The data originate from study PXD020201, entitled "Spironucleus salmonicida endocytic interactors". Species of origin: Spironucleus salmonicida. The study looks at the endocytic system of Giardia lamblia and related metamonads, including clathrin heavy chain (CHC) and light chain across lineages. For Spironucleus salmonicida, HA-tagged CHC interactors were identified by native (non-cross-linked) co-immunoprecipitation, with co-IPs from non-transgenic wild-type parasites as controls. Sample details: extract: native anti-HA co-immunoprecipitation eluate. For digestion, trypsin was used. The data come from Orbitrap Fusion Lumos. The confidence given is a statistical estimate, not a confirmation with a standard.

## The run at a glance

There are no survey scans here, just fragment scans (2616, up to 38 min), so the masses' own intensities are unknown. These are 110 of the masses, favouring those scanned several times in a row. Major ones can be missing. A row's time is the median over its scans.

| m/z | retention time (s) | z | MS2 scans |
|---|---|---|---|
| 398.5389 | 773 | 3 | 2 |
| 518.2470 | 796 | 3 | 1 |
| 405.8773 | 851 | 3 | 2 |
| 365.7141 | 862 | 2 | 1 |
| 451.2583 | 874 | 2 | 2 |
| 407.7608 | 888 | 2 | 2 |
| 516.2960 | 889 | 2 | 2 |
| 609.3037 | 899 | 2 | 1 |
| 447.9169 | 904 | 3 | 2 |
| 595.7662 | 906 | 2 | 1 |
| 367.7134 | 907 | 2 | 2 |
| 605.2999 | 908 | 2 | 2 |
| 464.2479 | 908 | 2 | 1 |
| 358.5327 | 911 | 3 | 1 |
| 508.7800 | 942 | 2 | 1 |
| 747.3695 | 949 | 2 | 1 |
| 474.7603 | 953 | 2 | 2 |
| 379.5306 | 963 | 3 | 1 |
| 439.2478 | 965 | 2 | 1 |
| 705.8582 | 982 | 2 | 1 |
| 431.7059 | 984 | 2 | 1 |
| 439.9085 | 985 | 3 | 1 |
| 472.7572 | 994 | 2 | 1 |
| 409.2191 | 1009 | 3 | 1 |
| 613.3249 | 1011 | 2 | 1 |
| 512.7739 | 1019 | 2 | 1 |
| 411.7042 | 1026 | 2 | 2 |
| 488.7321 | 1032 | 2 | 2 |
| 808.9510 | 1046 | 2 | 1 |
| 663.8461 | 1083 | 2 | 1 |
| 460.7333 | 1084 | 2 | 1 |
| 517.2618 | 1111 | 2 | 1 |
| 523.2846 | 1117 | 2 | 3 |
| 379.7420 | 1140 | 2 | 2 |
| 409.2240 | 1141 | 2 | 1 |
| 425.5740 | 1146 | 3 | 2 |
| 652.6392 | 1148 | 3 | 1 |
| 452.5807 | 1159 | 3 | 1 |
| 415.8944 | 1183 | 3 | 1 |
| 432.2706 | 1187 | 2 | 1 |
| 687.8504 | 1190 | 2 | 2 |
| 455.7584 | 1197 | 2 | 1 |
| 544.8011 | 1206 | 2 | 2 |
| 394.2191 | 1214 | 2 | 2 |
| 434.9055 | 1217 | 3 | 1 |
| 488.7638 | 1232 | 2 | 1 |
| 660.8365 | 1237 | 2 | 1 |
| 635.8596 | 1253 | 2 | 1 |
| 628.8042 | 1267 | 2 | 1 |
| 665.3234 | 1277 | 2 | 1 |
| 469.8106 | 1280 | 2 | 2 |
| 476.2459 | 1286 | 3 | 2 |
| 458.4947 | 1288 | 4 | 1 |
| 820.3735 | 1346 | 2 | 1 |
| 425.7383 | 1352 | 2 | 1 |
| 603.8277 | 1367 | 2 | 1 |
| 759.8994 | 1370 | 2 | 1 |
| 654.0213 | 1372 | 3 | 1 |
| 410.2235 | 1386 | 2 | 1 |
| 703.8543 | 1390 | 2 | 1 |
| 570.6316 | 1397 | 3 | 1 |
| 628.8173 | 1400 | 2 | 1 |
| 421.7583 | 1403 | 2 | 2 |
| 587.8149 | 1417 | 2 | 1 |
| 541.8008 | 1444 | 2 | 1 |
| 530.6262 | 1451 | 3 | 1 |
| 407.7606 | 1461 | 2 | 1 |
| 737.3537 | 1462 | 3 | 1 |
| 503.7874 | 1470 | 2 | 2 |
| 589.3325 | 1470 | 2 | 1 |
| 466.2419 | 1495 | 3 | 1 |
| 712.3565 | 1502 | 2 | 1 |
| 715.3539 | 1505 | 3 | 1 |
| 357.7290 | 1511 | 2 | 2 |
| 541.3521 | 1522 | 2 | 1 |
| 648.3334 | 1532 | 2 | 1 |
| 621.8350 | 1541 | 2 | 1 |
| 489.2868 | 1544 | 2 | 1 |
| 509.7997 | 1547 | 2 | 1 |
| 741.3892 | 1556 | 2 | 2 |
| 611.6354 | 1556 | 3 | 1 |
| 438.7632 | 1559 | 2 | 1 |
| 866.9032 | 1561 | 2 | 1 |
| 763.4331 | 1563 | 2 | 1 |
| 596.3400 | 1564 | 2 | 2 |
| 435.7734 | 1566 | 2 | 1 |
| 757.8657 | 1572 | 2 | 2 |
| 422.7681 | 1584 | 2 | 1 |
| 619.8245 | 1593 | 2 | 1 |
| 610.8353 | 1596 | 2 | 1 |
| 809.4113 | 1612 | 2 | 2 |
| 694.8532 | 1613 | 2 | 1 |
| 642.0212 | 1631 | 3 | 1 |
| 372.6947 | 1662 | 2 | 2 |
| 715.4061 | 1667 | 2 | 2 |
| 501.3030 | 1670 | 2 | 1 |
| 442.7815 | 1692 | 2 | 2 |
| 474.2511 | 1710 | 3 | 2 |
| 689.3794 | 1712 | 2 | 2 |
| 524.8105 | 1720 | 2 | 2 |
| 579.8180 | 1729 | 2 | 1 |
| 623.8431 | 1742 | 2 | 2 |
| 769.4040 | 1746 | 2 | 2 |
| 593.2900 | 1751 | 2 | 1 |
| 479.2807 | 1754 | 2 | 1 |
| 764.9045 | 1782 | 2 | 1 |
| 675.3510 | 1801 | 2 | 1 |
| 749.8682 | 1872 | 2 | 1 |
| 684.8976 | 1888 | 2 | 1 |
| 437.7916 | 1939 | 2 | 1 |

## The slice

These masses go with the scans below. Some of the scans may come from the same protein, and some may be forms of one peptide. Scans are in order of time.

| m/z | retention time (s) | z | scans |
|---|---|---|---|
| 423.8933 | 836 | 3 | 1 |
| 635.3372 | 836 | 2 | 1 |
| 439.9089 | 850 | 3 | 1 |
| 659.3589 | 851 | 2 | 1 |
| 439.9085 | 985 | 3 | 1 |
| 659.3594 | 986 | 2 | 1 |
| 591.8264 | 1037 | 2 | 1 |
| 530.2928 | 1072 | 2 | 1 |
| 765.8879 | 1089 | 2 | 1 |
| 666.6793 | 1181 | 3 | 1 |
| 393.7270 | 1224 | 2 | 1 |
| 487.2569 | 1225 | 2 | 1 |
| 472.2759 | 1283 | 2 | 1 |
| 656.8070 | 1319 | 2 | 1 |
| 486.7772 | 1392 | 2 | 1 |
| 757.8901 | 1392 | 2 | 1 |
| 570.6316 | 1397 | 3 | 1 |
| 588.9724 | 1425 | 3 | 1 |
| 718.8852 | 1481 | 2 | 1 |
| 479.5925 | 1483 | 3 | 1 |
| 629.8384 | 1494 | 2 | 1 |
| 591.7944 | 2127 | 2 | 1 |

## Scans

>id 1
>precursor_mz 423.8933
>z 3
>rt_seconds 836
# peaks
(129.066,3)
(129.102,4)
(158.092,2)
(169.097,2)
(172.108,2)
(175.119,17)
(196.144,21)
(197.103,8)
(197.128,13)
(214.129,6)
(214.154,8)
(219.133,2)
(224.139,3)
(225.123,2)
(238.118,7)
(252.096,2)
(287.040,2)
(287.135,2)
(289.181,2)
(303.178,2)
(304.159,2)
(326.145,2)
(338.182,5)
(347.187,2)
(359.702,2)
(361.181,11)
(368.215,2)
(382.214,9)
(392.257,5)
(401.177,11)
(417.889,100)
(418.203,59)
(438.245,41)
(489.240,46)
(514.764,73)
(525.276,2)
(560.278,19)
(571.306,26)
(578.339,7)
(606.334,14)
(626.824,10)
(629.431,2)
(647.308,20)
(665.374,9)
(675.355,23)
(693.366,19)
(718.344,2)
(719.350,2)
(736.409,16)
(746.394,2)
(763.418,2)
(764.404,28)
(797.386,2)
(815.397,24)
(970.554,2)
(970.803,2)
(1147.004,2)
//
Annotation:
  175.119 y(1)
  304.159 y(2)
  361.181 y(3)
  418.203 y(4)
  489.240 y(5)
  560.278 y(6)
  647.308 y(7)
  718.344 y(8)
  815.397 y(9)
  514.764 y(11)^2
  571.306 y(12)^2
  158.092 y(1)-NH3
  287.135 y(2)-NH3
  401.177 y(4)-NH3
  797.386 y(9)-H2O
  224.139 b(2)-H2O
  225.123 b(2)-NH3
  438.245 b(4)-NH3
  219.133 b(4)-H2O^2
  606.334 b(6)-NH3
  303.178 b(6)-H2O^2
  693.366 b(7)-NH3
  347.187 b(7)-NH3^2
  763.418 b(8)-H2O
  764.404 b(8)-NH3
  382.214 b(8)-H2O^2
  214.154 a(2)
  417.889 p-H2O^3
  129.066 int(AG)
  169.097 int(PA)
  214.129 int(GR)
Assignment: QLGRPASAAGGER (firm)
From: Flagellar associated protein (SS50377_11648, V6LVE9)

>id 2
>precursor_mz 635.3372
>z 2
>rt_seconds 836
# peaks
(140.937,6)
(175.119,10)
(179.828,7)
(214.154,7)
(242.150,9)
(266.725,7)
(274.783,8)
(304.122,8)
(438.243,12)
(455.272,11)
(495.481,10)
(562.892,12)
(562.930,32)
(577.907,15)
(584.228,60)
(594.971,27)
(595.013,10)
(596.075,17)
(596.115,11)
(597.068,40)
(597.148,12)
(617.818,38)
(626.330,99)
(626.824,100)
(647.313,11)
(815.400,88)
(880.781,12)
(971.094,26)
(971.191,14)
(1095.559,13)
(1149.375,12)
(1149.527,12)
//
Same neutral mass as scan 1, at another charge and at about the same time. The peaks in common include that scan's y(1), y(7) and y(9).
Annotation:
  175.119 y(1)
  647.313 y(7)
  815.400 y(9)
  242.150 b(2)
  455.272 b(4)
  1095.559 b(12)
  438.243 b(4)-NH3
  214.154 a(2)
  626.330 p-H2O^2
  626.824 p-NH3^2
Assignment: QLGRPASAAGGER (good)
From: Flagellar associated protein (SS50377_11648, V6LVE9)

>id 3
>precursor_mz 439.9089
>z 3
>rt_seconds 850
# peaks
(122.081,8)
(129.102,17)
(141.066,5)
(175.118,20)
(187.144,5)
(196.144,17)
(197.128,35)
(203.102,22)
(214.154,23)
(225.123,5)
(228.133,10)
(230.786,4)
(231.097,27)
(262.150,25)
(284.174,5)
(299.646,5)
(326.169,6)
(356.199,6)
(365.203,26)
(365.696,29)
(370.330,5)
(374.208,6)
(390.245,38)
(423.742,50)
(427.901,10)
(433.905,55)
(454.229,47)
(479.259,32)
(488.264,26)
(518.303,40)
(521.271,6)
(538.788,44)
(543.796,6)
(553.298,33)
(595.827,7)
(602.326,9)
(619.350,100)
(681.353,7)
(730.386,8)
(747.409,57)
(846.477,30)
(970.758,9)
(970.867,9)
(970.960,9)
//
Annotation:
  175.118 y(1)
  262.150 y(2)
  390.245 y(3)
  518.303 y(4)
  619.350 y(5)
  747.409 y(6)
  374.208 y(6)^2
  846.477 y(7)
  423.742 y(7)^2
  488.264 y(8)^2
  538.788 y(9)^2
  602.326 y(5)-NH3
  730.386 y(6)-NH3
  365.203 y(6)-H2O^2
  365.696 y(6)-NH3^2
  479.259 y(8)-H2O^2
  225.123 b(2)-NH3
  326.169 b(3)-NH3
  454.229 b(4)-H2O
  553.298 b(5)-H2O
  681.353 b(6)-H2O
  214.154 a(2)
  433.905 p-H2O^3
  203.102 int(TE-CO)
  228.133 int(VQ)
  231.097 int(TE)
Assignment: QLTEVQTQKSR (firm)
From: Flagellar associated protein (SS50377_11648, V6LVE9)

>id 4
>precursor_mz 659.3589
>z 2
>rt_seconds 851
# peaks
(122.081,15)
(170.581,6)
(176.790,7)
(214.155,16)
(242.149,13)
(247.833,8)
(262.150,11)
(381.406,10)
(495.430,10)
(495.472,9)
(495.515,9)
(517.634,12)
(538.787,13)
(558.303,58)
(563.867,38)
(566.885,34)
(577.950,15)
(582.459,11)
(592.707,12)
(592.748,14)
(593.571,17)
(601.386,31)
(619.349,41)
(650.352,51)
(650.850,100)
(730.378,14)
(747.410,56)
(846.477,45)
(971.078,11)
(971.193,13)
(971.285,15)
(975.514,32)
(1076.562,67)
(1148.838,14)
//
The same neutral mass as scan 3, at another charge and at about the same time. Recurring here: scan 3's y(2), y(5), y(6), y(7) and y(9)^2.
Annotation:
  262.150 y(2)
  619.349 y(5)
  747.410 y(6)
  846.477 y(7)
  975.514 y(8)
  1076.562 y(9)
  538.787 y(9)^2
  242.149 b(2)
  730.378 y(6)-NH3
  214.155 a(2)
  650.352 p-H2O^2
  650.850 p-NH3^2
Assignment: QLTEVQTQKSR (firm)
From: Flagellar associated protein (SS50377_11648, V6LVE9)

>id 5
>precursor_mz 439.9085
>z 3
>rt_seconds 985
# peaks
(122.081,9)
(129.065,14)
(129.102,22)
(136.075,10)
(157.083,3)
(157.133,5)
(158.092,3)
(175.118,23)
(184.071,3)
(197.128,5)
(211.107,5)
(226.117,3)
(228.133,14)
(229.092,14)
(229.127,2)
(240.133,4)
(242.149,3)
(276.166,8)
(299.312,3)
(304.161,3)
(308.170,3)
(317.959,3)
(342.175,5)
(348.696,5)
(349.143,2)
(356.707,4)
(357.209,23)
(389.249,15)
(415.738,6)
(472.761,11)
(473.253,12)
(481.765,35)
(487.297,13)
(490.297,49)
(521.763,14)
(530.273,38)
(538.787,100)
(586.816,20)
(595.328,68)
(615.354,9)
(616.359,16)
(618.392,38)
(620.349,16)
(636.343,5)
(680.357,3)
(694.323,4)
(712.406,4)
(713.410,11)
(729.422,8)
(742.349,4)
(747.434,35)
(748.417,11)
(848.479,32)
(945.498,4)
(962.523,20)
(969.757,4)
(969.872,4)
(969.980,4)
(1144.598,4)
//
Annotation:
  175.118 y(1)
  276.166 y(2)
  389.249 y(3)
  490.297 y(4)
  618.392 y(5)
  747.434 y(6)
  848.479 y(7)
  962.523 y(8)
  481.765 y(8)^2
  538.787 y(9)^2
  595.328 y(10)^2
  129.065 b(2)
  242.149 b(3)
  158.092 y(1)-NH3
  729.422 y(6)-H2O
  415.738 y(7)-H2O^2
  945.498 y(8)-NH3
  472.761 y(8)-H2O^2
  473.253 y(8)-NH3^2
  530.273 y(9)-NH3^2
  586.816 y(10)-NH3^2
  228.133 int(LN)
  229.092 int(NN)
  342.175 int(LNN)
Assignment: GALNNTEKTITR (firm)
From: Flagellar associated protein (SS50377_11648, V6LVE9)

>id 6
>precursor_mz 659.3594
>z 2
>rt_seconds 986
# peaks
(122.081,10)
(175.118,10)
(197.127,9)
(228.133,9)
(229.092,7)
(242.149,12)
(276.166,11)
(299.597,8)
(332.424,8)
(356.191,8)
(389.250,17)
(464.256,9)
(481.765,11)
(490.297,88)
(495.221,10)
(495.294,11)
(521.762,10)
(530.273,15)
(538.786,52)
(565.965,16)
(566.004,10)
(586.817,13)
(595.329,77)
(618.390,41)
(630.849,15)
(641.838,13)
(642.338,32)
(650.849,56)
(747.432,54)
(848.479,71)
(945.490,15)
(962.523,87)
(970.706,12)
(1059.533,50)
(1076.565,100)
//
Same neutral mass as scan 5, at another charge and at about the same time. Recurring here: scan 5's y(4), y(5), y(6), y(7), y(8), y(8)^2, y(9)^2 and y(10)^2.
Annotation:
  175.118 y(1)
  276.166 y(2)
  389.250 y(3)
  490.297 y(4)
  618.390 y(5)
  747.432 y(6)
  848.479 y(7)
  962.523 y(8)
  481.765 y(8)^2
  1076.565 y(9)
  538.786 y(9)^2
  595.329 y(10)^2
  630.849 y(11)^2
  242.149 b(3)
  356.191 b(4)
  945.490 y(8)-NH3
  1059.533 y(9)-NH3
  530.273 y(9)-NH3^2
  586.817 y(10)-NH3^2
  650.849 p-NH3^2
  228.133 int(LN)
  229.092 int(NN)
Assignment: GALNNTEKTITR (firm)
From: Flagellar associated protein (SS50377_11648, V6LVE9)

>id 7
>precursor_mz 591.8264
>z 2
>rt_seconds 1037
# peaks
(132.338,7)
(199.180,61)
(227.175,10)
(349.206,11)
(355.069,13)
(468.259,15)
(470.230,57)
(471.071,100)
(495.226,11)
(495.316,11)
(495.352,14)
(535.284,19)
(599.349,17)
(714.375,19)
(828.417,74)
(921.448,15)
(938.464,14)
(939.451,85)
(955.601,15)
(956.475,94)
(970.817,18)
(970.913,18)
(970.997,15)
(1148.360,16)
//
Annotation:
  349.206 y(3)
  599.349 y(5)
  714.375 y(6)
  828.417 y(7)
  956.475 y(8)
  535.284 y(9)^2
  227.175 b(2)
  938.464 y(8)-H2O
  939.451 y(8)-NH3
  470.230 y(8)-NH3^2
  199.180 a(2)
Assignment: LLQNDLHTTK (firm)
From: Flagellar associated protein (SS50377_11648, V6LVE9)

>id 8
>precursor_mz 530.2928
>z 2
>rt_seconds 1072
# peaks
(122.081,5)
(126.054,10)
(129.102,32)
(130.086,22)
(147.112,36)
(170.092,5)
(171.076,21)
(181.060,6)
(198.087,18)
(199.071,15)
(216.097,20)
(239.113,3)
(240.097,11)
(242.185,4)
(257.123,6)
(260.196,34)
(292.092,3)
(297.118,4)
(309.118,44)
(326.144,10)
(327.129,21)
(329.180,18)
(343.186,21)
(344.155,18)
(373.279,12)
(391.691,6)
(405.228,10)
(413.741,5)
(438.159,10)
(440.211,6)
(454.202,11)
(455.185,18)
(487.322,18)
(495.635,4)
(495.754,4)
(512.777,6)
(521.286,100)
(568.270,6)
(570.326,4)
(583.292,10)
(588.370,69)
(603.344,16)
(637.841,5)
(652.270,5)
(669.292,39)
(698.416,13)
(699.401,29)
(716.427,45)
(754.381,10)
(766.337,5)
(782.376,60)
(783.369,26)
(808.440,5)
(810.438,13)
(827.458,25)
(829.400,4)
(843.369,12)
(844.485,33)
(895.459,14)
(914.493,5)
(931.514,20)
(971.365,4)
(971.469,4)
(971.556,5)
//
Annotation:
  147.112 y(1)
  260.196 y(2)
  373.279 y(3)
  487.322 y(4)
  588.370 y(5)
  716.427 y(6)
  844.485 y(7)
  931.514 y(8)
  216.097 b(2)
  344.155 b(3)
  129.102 y(1)-H2O
  130.086 y(1)-NH3
  242.185 y(2)-H2O
  698.416 y(6)-H2O
  699.401 y(6)-NH3
  827.458 y(7)-NH3
  413.741 y(7)-H2O^2
  914.493 y(8)-NH3
  198.087 b(2)-H2O
  199.071 b(2)-NH3
  326.144 b(3)-H2O
  327.129 b(3)-NH3
  454.202 b(4)-H2O
  455.185 b(4)-NH3
  669.292 b(6)-H2O
  782.376 b(7)-H2O
  895.459 b(8)-H2O
  521.286 p-H2O^2
  257.123 int(QQ)
  329.180 int(TNL)
Assignment: QSQQTNLLK (firm)
From: Flagellar associated protein (SS50377_11648, V6LVE9)

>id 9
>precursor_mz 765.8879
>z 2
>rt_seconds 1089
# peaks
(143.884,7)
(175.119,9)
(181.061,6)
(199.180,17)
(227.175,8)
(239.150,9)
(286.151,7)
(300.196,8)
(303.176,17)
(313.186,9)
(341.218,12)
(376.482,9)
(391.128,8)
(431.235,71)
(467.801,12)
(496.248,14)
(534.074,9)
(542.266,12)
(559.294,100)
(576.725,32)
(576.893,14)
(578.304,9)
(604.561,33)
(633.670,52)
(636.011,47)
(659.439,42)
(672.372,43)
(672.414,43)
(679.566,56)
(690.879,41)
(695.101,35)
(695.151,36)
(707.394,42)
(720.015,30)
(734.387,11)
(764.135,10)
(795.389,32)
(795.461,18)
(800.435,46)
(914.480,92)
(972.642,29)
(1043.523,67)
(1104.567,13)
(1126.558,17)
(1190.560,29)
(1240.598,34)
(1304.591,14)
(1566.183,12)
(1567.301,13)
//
Annotation:
  175.119 y(1)
  303.176 y(2)
  431.235 y(3)
  559.294 y(4)
  672.372 y(5)
  800.435 y(6)
  914.480 y(7)
  1043.523 y(8)
  1190.560 y(9)
  1304.591 y(10)
  227.175 b(2)
  341.218 b(3)
  286.151 y(2)-NH3
  542.266 y(4)-NH3
  1126.558 y(9)-CH4SO
  1240.598 y(10)-CH4SO
  199.180 a(2)
  391.128 int(NM[+15.9949]E)
Assignment: ILNM[+15.9949]ENQLQQQR (firm)
From: Flagellar associated protein (SS50377_11648, V6LVE9)

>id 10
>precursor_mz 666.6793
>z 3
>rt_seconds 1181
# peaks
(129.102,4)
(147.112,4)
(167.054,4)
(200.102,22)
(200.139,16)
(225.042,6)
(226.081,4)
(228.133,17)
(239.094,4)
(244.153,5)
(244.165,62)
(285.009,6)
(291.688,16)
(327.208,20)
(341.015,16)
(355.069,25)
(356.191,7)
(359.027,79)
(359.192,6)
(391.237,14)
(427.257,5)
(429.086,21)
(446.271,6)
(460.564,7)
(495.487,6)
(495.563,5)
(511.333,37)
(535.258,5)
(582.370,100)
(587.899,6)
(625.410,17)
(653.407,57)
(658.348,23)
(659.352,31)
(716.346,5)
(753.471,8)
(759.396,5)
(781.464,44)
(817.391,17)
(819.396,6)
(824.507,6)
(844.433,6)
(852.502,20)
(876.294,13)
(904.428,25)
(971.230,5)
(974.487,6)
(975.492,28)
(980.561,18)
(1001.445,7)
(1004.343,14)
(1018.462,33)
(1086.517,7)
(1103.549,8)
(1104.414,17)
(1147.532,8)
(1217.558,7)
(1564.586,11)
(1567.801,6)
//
Annotation:
  147.112 y(1)
  244.165 y(2)
  359.192 y(3)
  716.346 y(6)
  817.391 y(7)
  904.428 y(8)
  1018.462 y(9)
  1217.558 y(11)
  511.333 b(5)
  582.370 b(6)
  291.688 b(6)^2
  653.407 b(7)
  781.464 b(8)
  391.237 b(8)^2
  852.502 b(9)
  980.561 b(10)
  129.102 y(1)-H2O
  1001.445 y(9)-NH3
  625.410 a(7)
  753.471 a(8)
  824.507 a(9)
  200.102 int(AQ)
Assignment: RVAALAAQAQNSTEEVDPK (firm)
From: Flagellar associated protein (SS50377_11648, V6LVE9)

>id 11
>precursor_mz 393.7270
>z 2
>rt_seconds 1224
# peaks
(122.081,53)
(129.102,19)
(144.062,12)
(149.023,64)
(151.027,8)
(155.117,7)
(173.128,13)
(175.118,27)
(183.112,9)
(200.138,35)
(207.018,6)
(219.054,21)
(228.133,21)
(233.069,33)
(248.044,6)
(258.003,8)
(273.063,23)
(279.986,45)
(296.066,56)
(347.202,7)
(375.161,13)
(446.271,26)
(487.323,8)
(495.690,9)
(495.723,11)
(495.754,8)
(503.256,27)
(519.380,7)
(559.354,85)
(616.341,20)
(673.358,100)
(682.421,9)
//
Annotation:
  175.118 y(1)
  503.256 y(4)
  616.341 y(5)
  673.358 y(6)
Assignment: IGLNVDR (good)
From: Tetratricopeptide repeat protein 21A/21B C-terminal ARM domain-containing protein (SS50377_16177, V6LH63)

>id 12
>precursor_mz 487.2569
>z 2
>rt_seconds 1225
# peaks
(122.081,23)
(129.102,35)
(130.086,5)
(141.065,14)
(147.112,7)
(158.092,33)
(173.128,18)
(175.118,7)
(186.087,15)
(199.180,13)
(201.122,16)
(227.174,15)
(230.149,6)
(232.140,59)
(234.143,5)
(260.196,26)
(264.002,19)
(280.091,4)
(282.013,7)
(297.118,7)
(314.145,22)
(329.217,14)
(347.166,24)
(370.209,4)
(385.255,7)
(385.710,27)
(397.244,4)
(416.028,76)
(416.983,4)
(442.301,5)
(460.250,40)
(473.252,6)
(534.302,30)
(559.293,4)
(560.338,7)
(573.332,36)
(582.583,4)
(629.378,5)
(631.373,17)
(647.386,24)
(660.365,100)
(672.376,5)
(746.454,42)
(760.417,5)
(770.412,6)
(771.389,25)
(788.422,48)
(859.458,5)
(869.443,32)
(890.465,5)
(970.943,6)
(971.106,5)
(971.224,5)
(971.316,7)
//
Annotation:
  175.118 y(1)
  232.140 y(2)
  347.166 y(3)
  460.250 y(4)
  573.332 y(5)
  660.365 y(6)
  788.422 y(7)
  859.458 y(8)
  186.087 b(2)
  314.145 b(3)
  770.412 y(7)-H2O
  771.389 y(7)-NH3
  385.710 y(7)-H2O^2
  297.118 b(3)-NH3
  158.092 a(2)
  173.128 int(SL-CO)
  199.180 int(LL-CO)
  201.122 int(SL)
  227.174 int(LL)
Assignment: NAQSLLDGR (firm)
From: Flagellar associated protein (SS50377_11648, V6LVE9)

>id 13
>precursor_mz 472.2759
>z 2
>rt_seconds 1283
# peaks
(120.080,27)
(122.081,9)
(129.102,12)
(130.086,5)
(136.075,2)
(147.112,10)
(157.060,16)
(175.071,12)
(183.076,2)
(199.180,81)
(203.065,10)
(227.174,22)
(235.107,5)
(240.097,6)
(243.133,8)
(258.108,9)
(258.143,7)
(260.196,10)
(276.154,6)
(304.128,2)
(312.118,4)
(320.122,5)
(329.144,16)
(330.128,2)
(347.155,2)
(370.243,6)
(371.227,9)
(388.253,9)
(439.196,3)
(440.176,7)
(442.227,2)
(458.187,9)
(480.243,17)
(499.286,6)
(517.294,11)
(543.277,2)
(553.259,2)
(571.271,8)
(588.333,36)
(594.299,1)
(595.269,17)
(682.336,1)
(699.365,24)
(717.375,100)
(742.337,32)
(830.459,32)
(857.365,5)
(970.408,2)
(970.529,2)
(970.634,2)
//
Annotation:
  147.112 y(1)
  260.196 y(2)
  388.253 y(3)
  517.294 y(4)
  588.333 y(5)
  717.375 y(6)
  830.459 y(7)
  227.174 b(2)
  129.102 y(1)-H2O
  130.086 y(1)-NH3
  370.243 y(3)-H2O
  371.227 y(3)-NH3
  499.286 y(4)-H2O
  699.365 y(6)-H2O
  199.180 a(2)
  240.097 int(EQ-H2O)
  243.133 int(LE)
  258.108 int(EQ)
  312.118 int(EAE-H2O)
  329.144 int(AEQ)
  330.128 int(EAE)
  442.227 int(AEQL)
  458.187 int(EAEQ)
Assignment: LLEAEQLK (firm)
From: Flagellar associated protein (SS50377_11648, V6LVE9)

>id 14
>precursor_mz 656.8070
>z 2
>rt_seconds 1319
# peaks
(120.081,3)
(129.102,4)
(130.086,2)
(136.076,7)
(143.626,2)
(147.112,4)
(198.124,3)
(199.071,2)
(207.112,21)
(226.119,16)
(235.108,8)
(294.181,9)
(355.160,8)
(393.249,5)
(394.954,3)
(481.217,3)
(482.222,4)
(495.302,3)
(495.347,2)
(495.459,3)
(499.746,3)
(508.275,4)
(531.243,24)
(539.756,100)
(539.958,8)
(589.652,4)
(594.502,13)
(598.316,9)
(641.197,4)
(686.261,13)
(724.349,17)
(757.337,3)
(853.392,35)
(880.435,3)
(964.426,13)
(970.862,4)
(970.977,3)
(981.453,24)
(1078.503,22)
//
Annotation:
  147.112 y(1)
  294.181 y(2)
  393.249 y(3)
  508.275 y(4)
  724.349 y(6)
  853.392 y(7)
  981.453 y(8)
  1078.503 y(9)
  539.756 y(9)^2
  235.108 b(2)
  129.102 y(1)-H2O
  130.086 y(1)-NH3
  964.426 y(8)-NH3
  482.222 y(8)-H2O^2
  531.243 y(9)-NH3^2
  207.112 a(2)
  198.124 int(PQ-CO)
  226.119 int(PQ)
  355.160 int(PQE)
  686.261 int(PQESED)
  120.081 Imm-F
  136.076 Imm-Y
Assignment: YAPQESEDVFK (firm)
From: UTP25 NTP hydrolase-like domain-containing protein (SS50377_16751, V6LSG3)

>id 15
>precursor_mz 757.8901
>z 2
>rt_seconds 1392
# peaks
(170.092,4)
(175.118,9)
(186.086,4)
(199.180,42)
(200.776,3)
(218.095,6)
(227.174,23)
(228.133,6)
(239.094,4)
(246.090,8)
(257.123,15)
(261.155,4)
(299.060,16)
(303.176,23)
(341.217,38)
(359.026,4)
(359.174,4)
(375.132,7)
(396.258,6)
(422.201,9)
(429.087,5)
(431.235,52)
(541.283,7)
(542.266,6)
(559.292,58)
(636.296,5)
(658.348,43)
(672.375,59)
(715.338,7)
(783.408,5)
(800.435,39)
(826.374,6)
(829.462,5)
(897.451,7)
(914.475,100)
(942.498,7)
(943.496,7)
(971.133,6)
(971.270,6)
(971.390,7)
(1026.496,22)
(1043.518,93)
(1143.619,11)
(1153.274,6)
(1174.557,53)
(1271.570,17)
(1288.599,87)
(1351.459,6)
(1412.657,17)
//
Relative to scan 9, the neutral mass is about 16.00 Da lighter. Recurring here: that scan's y(1), y(2), y(3), y(4), y(5), y(6), y(7) and y(8). Shifted by that mass: that scan's y(9) to 1174.557, y(10) to 1288.599.
Annotation:
  175.118 y(1)
  303.176 y(2)
  431.235 y(3)
  559.292 y(4)
  672.375 y(5)
  800.435 y(6)
  914.475 y(7)
  1043.518 y(8)
  1174.557 y(9)
  1288.599 y(10)
  227.174 b(2)
  341.217 b(3)
  715.338 b(6)
  541.283 y(4)-H2O
  542.266 y(4)-NH3
  783.408 y(6)-NH3
  897.451 y(7)-NH3
  1026.496 y(8)-NH3
  1271.570 y(10)-NH3
  636.296 y(10)-NH3^2
  826.374 b(7)-NH3
  199.180 a(2)
  218.095 int(NM-CO)
  228.133 int(LN)
  246.090 int(NM)
  257.123 int(QQ)
  359.174 int(LNM)
  375.132 int(NME)
Assignment: ILNMENQLQQQR (firm)
From: Flagellar associated protein (SS50377_11648, V6LVE9)

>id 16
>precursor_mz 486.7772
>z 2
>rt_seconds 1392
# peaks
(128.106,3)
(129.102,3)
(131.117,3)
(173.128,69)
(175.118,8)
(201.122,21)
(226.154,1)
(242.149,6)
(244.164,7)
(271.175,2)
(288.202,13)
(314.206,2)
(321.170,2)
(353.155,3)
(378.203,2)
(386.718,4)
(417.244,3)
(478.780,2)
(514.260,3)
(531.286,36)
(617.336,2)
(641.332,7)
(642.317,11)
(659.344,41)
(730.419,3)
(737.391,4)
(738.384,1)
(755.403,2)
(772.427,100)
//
Annotation:
  175.118 y(1)
  288.202 y(2)
  417.244 y(3)
  531.286 y(4)
  659.344 y(5)
  772.427 y(6)
  386.718 y(6)^2
  201.122 b(2)
  314.206 b(3)
  271.175 y(2)-NH3
  514.260 y(4)-NH3
  641.332 y(5)-H2O
  642.317 y(5)-NH3
  321.170 y(5)-H2O^2
  755.403 y(6)-NH3
  378.203 y(6)-NH3^2
  173.128 a(2)
  242.149 int(LQ)
Assignment: SILQNELR (firm)
From: Flagellar associated protein (SS50377_11648, V6LVE9)

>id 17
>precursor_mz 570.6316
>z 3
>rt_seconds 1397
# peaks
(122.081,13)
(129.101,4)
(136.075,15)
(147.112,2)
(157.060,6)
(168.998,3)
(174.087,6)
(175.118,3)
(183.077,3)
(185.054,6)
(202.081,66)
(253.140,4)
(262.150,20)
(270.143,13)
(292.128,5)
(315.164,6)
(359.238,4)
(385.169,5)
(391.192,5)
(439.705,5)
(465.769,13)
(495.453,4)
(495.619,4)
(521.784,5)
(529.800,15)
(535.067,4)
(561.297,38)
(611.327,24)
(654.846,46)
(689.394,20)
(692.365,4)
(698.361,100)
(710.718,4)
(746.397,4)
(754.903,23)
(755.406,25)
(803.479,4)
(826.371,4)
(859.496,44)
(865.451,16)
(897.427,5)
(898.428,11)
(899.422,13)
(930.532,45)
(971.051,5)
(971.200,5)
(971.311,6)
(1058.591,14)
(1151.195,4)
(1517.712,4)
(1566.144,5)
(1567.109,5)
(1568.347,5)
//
Annotation:
  175.118 y(1)
  262.150 y(2)
  391.192 y(3)
  561.297 y(5)
  689.394 y(6)
  859.496 y(8)
  930.532 y(9)
  465.769 y(9)^2
  1058.591 y(10)
  529.800 y(10)^2
  611.327 y(11)^2
  654.846 y(12)^2
  698.361 y(13)^2
  754.903 y(14)^2
  202.081 b(2)
  315.164 b(3)
  185.054 b(2)-NH3
  385.169 b(4)-NH3
  174.087 a(2)
  292.128 int(YQ)
  136.075 Imm-Y
  755.406 y(14)^2 isotope
Assignment: SNISSYQAGLKGLESR (firm)
From: Flagellar associated protein (SS50377_11648, V6LVE9)

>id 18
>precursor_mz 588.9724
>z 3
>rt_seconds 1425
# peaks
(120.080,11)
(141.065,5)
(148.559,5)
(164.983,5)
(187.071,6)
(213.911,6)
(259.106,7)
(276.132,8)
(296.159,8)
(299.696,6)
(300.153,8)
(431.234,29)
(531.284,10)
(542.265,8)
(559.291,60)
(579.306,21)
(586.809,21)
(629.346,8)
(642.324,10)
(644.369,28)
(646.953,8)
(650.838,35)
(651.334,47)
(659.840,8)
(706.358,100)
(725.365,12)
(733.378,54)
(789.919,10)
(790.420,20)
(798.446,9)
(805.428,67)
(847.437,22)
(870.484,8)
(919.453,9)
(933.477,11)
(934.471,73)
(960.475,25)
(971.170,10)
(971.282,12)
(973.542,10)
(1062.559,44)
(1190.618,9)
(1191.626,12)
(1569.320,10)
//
Annotation:
  431.234 y(3)
  559.291 y(4)
  706.358 y(5)
  805.428 y(6)
  934.471 y(7)
  1062.559 y(8)
  1190.618 y(9)
  659.840 y(10)^2
  733.378 y(11)^2
  789.919 y(12)^2
  847.437 y(13)^2
  187.071 b(2)
  300.153 b(3)
  960.475 b(8)
  542.265 y(4)-NH3
  586.809 y(9)-H2O^2
  650.838 y(10)-H2O^2
  651.334 y(10)-NH3^2
  276.132 int(FQ)
  120.080 Imm-F
  790.420 y(12)^2 isotope
  1191.626 y(9) isotope
Assignment: ADLFQQKEVFQQQR (firm)
From: Flagellar associated protein (SS50377_11648, V6LVE9)

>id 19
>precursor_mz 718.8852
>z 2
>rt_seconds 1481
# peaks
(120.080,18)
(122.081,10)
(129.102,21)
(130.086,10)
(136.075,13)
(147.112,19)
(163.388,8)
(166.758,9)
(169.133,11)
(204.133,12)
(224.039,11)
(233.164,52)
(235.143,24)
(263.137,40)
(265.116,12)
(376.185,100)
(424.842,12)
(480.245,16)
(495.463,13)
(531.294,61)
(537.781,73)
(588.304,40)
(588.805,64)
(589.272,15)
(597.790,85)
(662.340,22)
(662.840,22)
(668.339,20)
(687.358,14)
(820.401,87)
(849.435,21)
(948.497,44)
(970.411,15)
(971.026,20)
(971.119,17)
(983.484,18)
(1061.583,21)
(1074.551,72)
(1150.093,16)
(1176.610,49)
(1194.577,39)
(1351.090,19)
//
Annotation:
  147.112 y(1)
  820.401 y(7)
  948.497 y(8)
  1061.583 y(9)
  531.294 y(9)^2
  1176.610 y(10)
  588.805 y(10)^2
  662.340 y(11)^2
  376.185 b(3)
  129.102 y(1)-H2O
  130.086 y(1)-NH3
  687.358 y(6)-H2O
  233.164 a(2)
  120.080 Imm-F
  662.840 y(11)^2 isotope
Assignment: LFDLKDQESTLK (firm)
From: Flagellar associated protein (SS50377_11648, V6LVE9)

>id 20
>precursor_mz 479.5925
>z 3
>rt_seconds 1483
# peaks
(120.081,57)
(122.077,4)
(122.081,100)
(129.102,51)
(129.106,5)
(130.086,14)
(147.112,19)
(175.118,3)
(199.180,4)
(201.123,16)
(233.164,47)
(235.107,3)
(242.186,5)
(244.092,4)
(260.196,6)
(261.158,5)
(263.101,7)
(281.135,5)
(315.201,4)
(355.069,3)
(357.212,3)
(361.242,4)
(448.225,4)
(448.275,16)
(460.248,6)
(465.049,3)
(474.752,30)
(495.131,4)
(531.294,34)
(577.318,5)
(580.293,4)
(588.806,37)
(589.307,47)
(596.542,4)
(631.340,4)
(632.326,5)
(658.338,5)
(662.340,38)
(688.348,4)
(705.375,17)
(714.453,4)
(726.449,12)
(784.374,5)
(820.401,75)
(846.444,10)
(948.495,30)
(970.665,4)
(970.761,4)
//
The same neutral mass as scan 19, in a different charge state and at about the same time. Shared peaks include scan 19's y(1), y(7), y(8), y(9)^2, y(10)^2 and y(11)^2.
Annotation:
  147.112 y(1)
  260.196 y(2)
  361.242 y(3)
  448.275 y(4)
  577.318 y(5)
  705.375 y(6)
  820.401 y(7)
  948.495 y(8)
  474.752 y(8)^2
  531.294 y(9)^2
  588.806 y(10)^2
  662.340 y(11)^2
  261.158 b(2)
  129.102 y(1)-H2O
  130.086 y(1)-NH3
  242.186 y(2)-H2O
  688.348 y(6)-NH3
  233.164 a(2)
  235.107 int(FD-CO)
  244.092 int(DQ)
  263.101 int(FD)
  357.212 int(DLK)
  120.081 Imm-F
  589.307 y(10)^2 isotope
Assignment: LFDLKDQESTLK (firm)
From: Flagellar associated protein (SS50377_11648, V6LVE9)

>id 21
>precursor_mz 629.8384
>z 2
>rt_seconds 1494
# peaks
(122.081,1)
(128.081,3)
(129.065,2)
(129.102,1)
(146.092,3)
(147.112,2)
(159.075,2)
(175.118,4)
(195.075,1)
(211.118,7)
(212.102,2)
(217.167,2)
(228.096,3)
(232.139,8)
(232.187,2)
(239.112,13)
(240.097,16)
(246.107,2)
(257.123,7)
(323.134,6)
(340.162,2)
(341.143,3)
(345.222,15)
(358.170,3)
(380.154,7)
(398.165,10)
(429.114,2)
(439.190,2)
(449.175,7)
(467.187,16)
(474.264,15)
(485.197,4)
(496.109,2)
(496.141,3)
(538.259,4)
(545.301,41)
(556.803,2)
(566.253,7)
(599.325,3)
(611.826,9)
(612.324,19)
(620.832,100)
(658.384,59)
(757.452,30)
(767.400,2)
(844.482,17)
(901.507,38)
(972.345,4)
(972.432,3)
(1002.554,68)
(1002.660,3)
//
Annotation:
  175.118 y(1)
  232.139 y(2)
  345.222 y(3)
  474.264 y(4)
  545.301 y(5)
  658.384 y(6)
  757.452 y(7)
  844.482 y(8)
  901.507 y(9)
  1002.554 y(10)
  257.123 b(2)
  358.170 b(3)
  556.803 y(11)-H2O^2
  239.112 b(2)-H2O
  240.097 b(2)-NH3
  340.162 b(3)-H2O
  341.143 b(3)-NH3
  398.165 b(4)-NH3
  485.197 b(5)-NH3
  767.400 b(8)-H2O
  620.832 p-H2O^2
  159.075 int(TG)
  228.096 int(TGS-H2O)
  246.107 int(TGS)
Assignment: QQTGSVLAEIGR (firm)
From: Flagellar associated protein (SS50377_11648, V6LVE9)

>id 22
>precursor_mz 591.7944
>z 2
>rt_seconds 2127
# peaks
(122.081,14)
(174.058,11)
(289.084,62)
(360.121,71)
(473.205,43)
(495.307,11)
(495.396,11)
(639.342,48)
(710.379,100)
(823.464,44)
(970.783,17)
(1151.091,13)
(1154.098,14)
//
Annotation:
  639.342 y(5)
  710.379 y(6)
  823.464 y(7)
  174.058 b(1)
  289.084 b(2)
  360.121 b(3)
  473.205 b(4)
Assignment: [+42.0106]-MDALAYSLTR (firm)
From: Kelch repeat-containing protein (SS50377_10063, V6LYB0)

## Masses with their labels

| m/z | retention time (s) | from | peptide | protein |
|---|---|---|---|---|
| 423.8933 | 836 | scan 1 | QLGRPASAAGGER | Flagellar associated protein (V6LVE9) |
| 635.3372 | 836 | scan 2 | QLGRPASAAGGER | Flagellar associated protein (V6LVE9) |
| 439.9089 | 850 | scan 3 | QLTEVQTQKSR | Flagellar associated protein (V6LVE9) |
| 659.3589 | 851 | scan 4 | QLTEVQTQKSR | Flagellar associated protein (V6LVE9) |
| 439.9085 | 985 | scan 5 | GALNNTEKTITR | Flagellar associated protein (V6LVE9) |
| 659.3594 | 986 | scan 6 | GALNNTEKTITR | Flagellar associated protein (V6LVE9) |
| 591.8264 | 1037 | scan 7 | LLQNDLHTTK | Flagellar associated protein (V6LVE9) |
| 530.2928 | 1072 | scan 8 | QSQQTNLLK | Flagellar associated protein (V6LVE9) |
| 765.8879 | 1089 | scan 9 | ILNM[+15.9949]ENQLQQQR | Flagellar associated protein (V6LVE9) |
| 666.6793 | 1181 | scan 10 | RVAALAAQAQNSTEEVDPK | Flagellar associated protein (V6LVE9) |
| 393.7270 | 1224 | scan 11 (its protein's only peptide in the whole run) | IGLNVDR | Tetratricopeptide repeat protein 21A/21B C-terminal ARM domain-containing protein (V6LH63) (rests on one peptide) |
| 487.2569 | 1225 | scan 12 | NAQSLLDGR | Flagellar associated protein (V6LVE9) |
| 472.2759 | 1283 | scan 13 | LLEAEQLK | Flagellar associated protein (V6LVE9) |
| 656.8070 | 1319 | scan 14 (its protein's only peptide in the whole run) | YAPQESEDVFK | UTP25 NTP hydrolase-like domain-containing protein (V6LSG3) (rests on one peptide) |
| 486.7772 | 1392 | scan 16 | SILQNELR | Flagellar associated protein (V6LVE9) |
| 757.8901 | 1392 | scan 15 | ILNMENQLQQQR | Flagellar associated protein (V6LVE9) |
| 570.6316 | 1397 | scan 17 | SNISSYQAGLKGLESR | Flagellar associated protein (V6LVE9) |
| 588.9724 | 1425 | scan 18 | ADLFQQKEVFQQQR | Flagellar associated protein (V6LVE9) |
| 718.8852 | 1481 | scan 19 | LFDLKDQESTLK | Flagellar associated protein (V6LVE9) |
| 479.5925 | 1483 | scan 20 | LFDLKDQESTLK | Flagellar associated protein (V6LVE9) |
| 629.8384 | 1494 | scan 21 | QQTGSVLAEIGR | Flagellar associated protein (V6LVE9) |
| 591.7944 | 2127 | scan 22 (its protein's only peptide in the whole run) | [+42.0106]-MDALAYSLTR | Kelch repeat-containing protein (V6LYB0) (rests on one peptide) |

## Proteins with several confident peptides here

- Scans 1, 2, 3, 4, 5, 6, 7, 8, 9, 10, 12, 13, 15, 16, 17, 18, 19, 20 and 21: 14 peptides of Flagellar associated protein (SS50377_11648, V6LVE9). These scans cover residues 83-91, 131-139, 331-342, 409-416, 424-463, 518-529, 533-543, 623-640, 663-681, 696-709 and 735-747 of its 801 residues.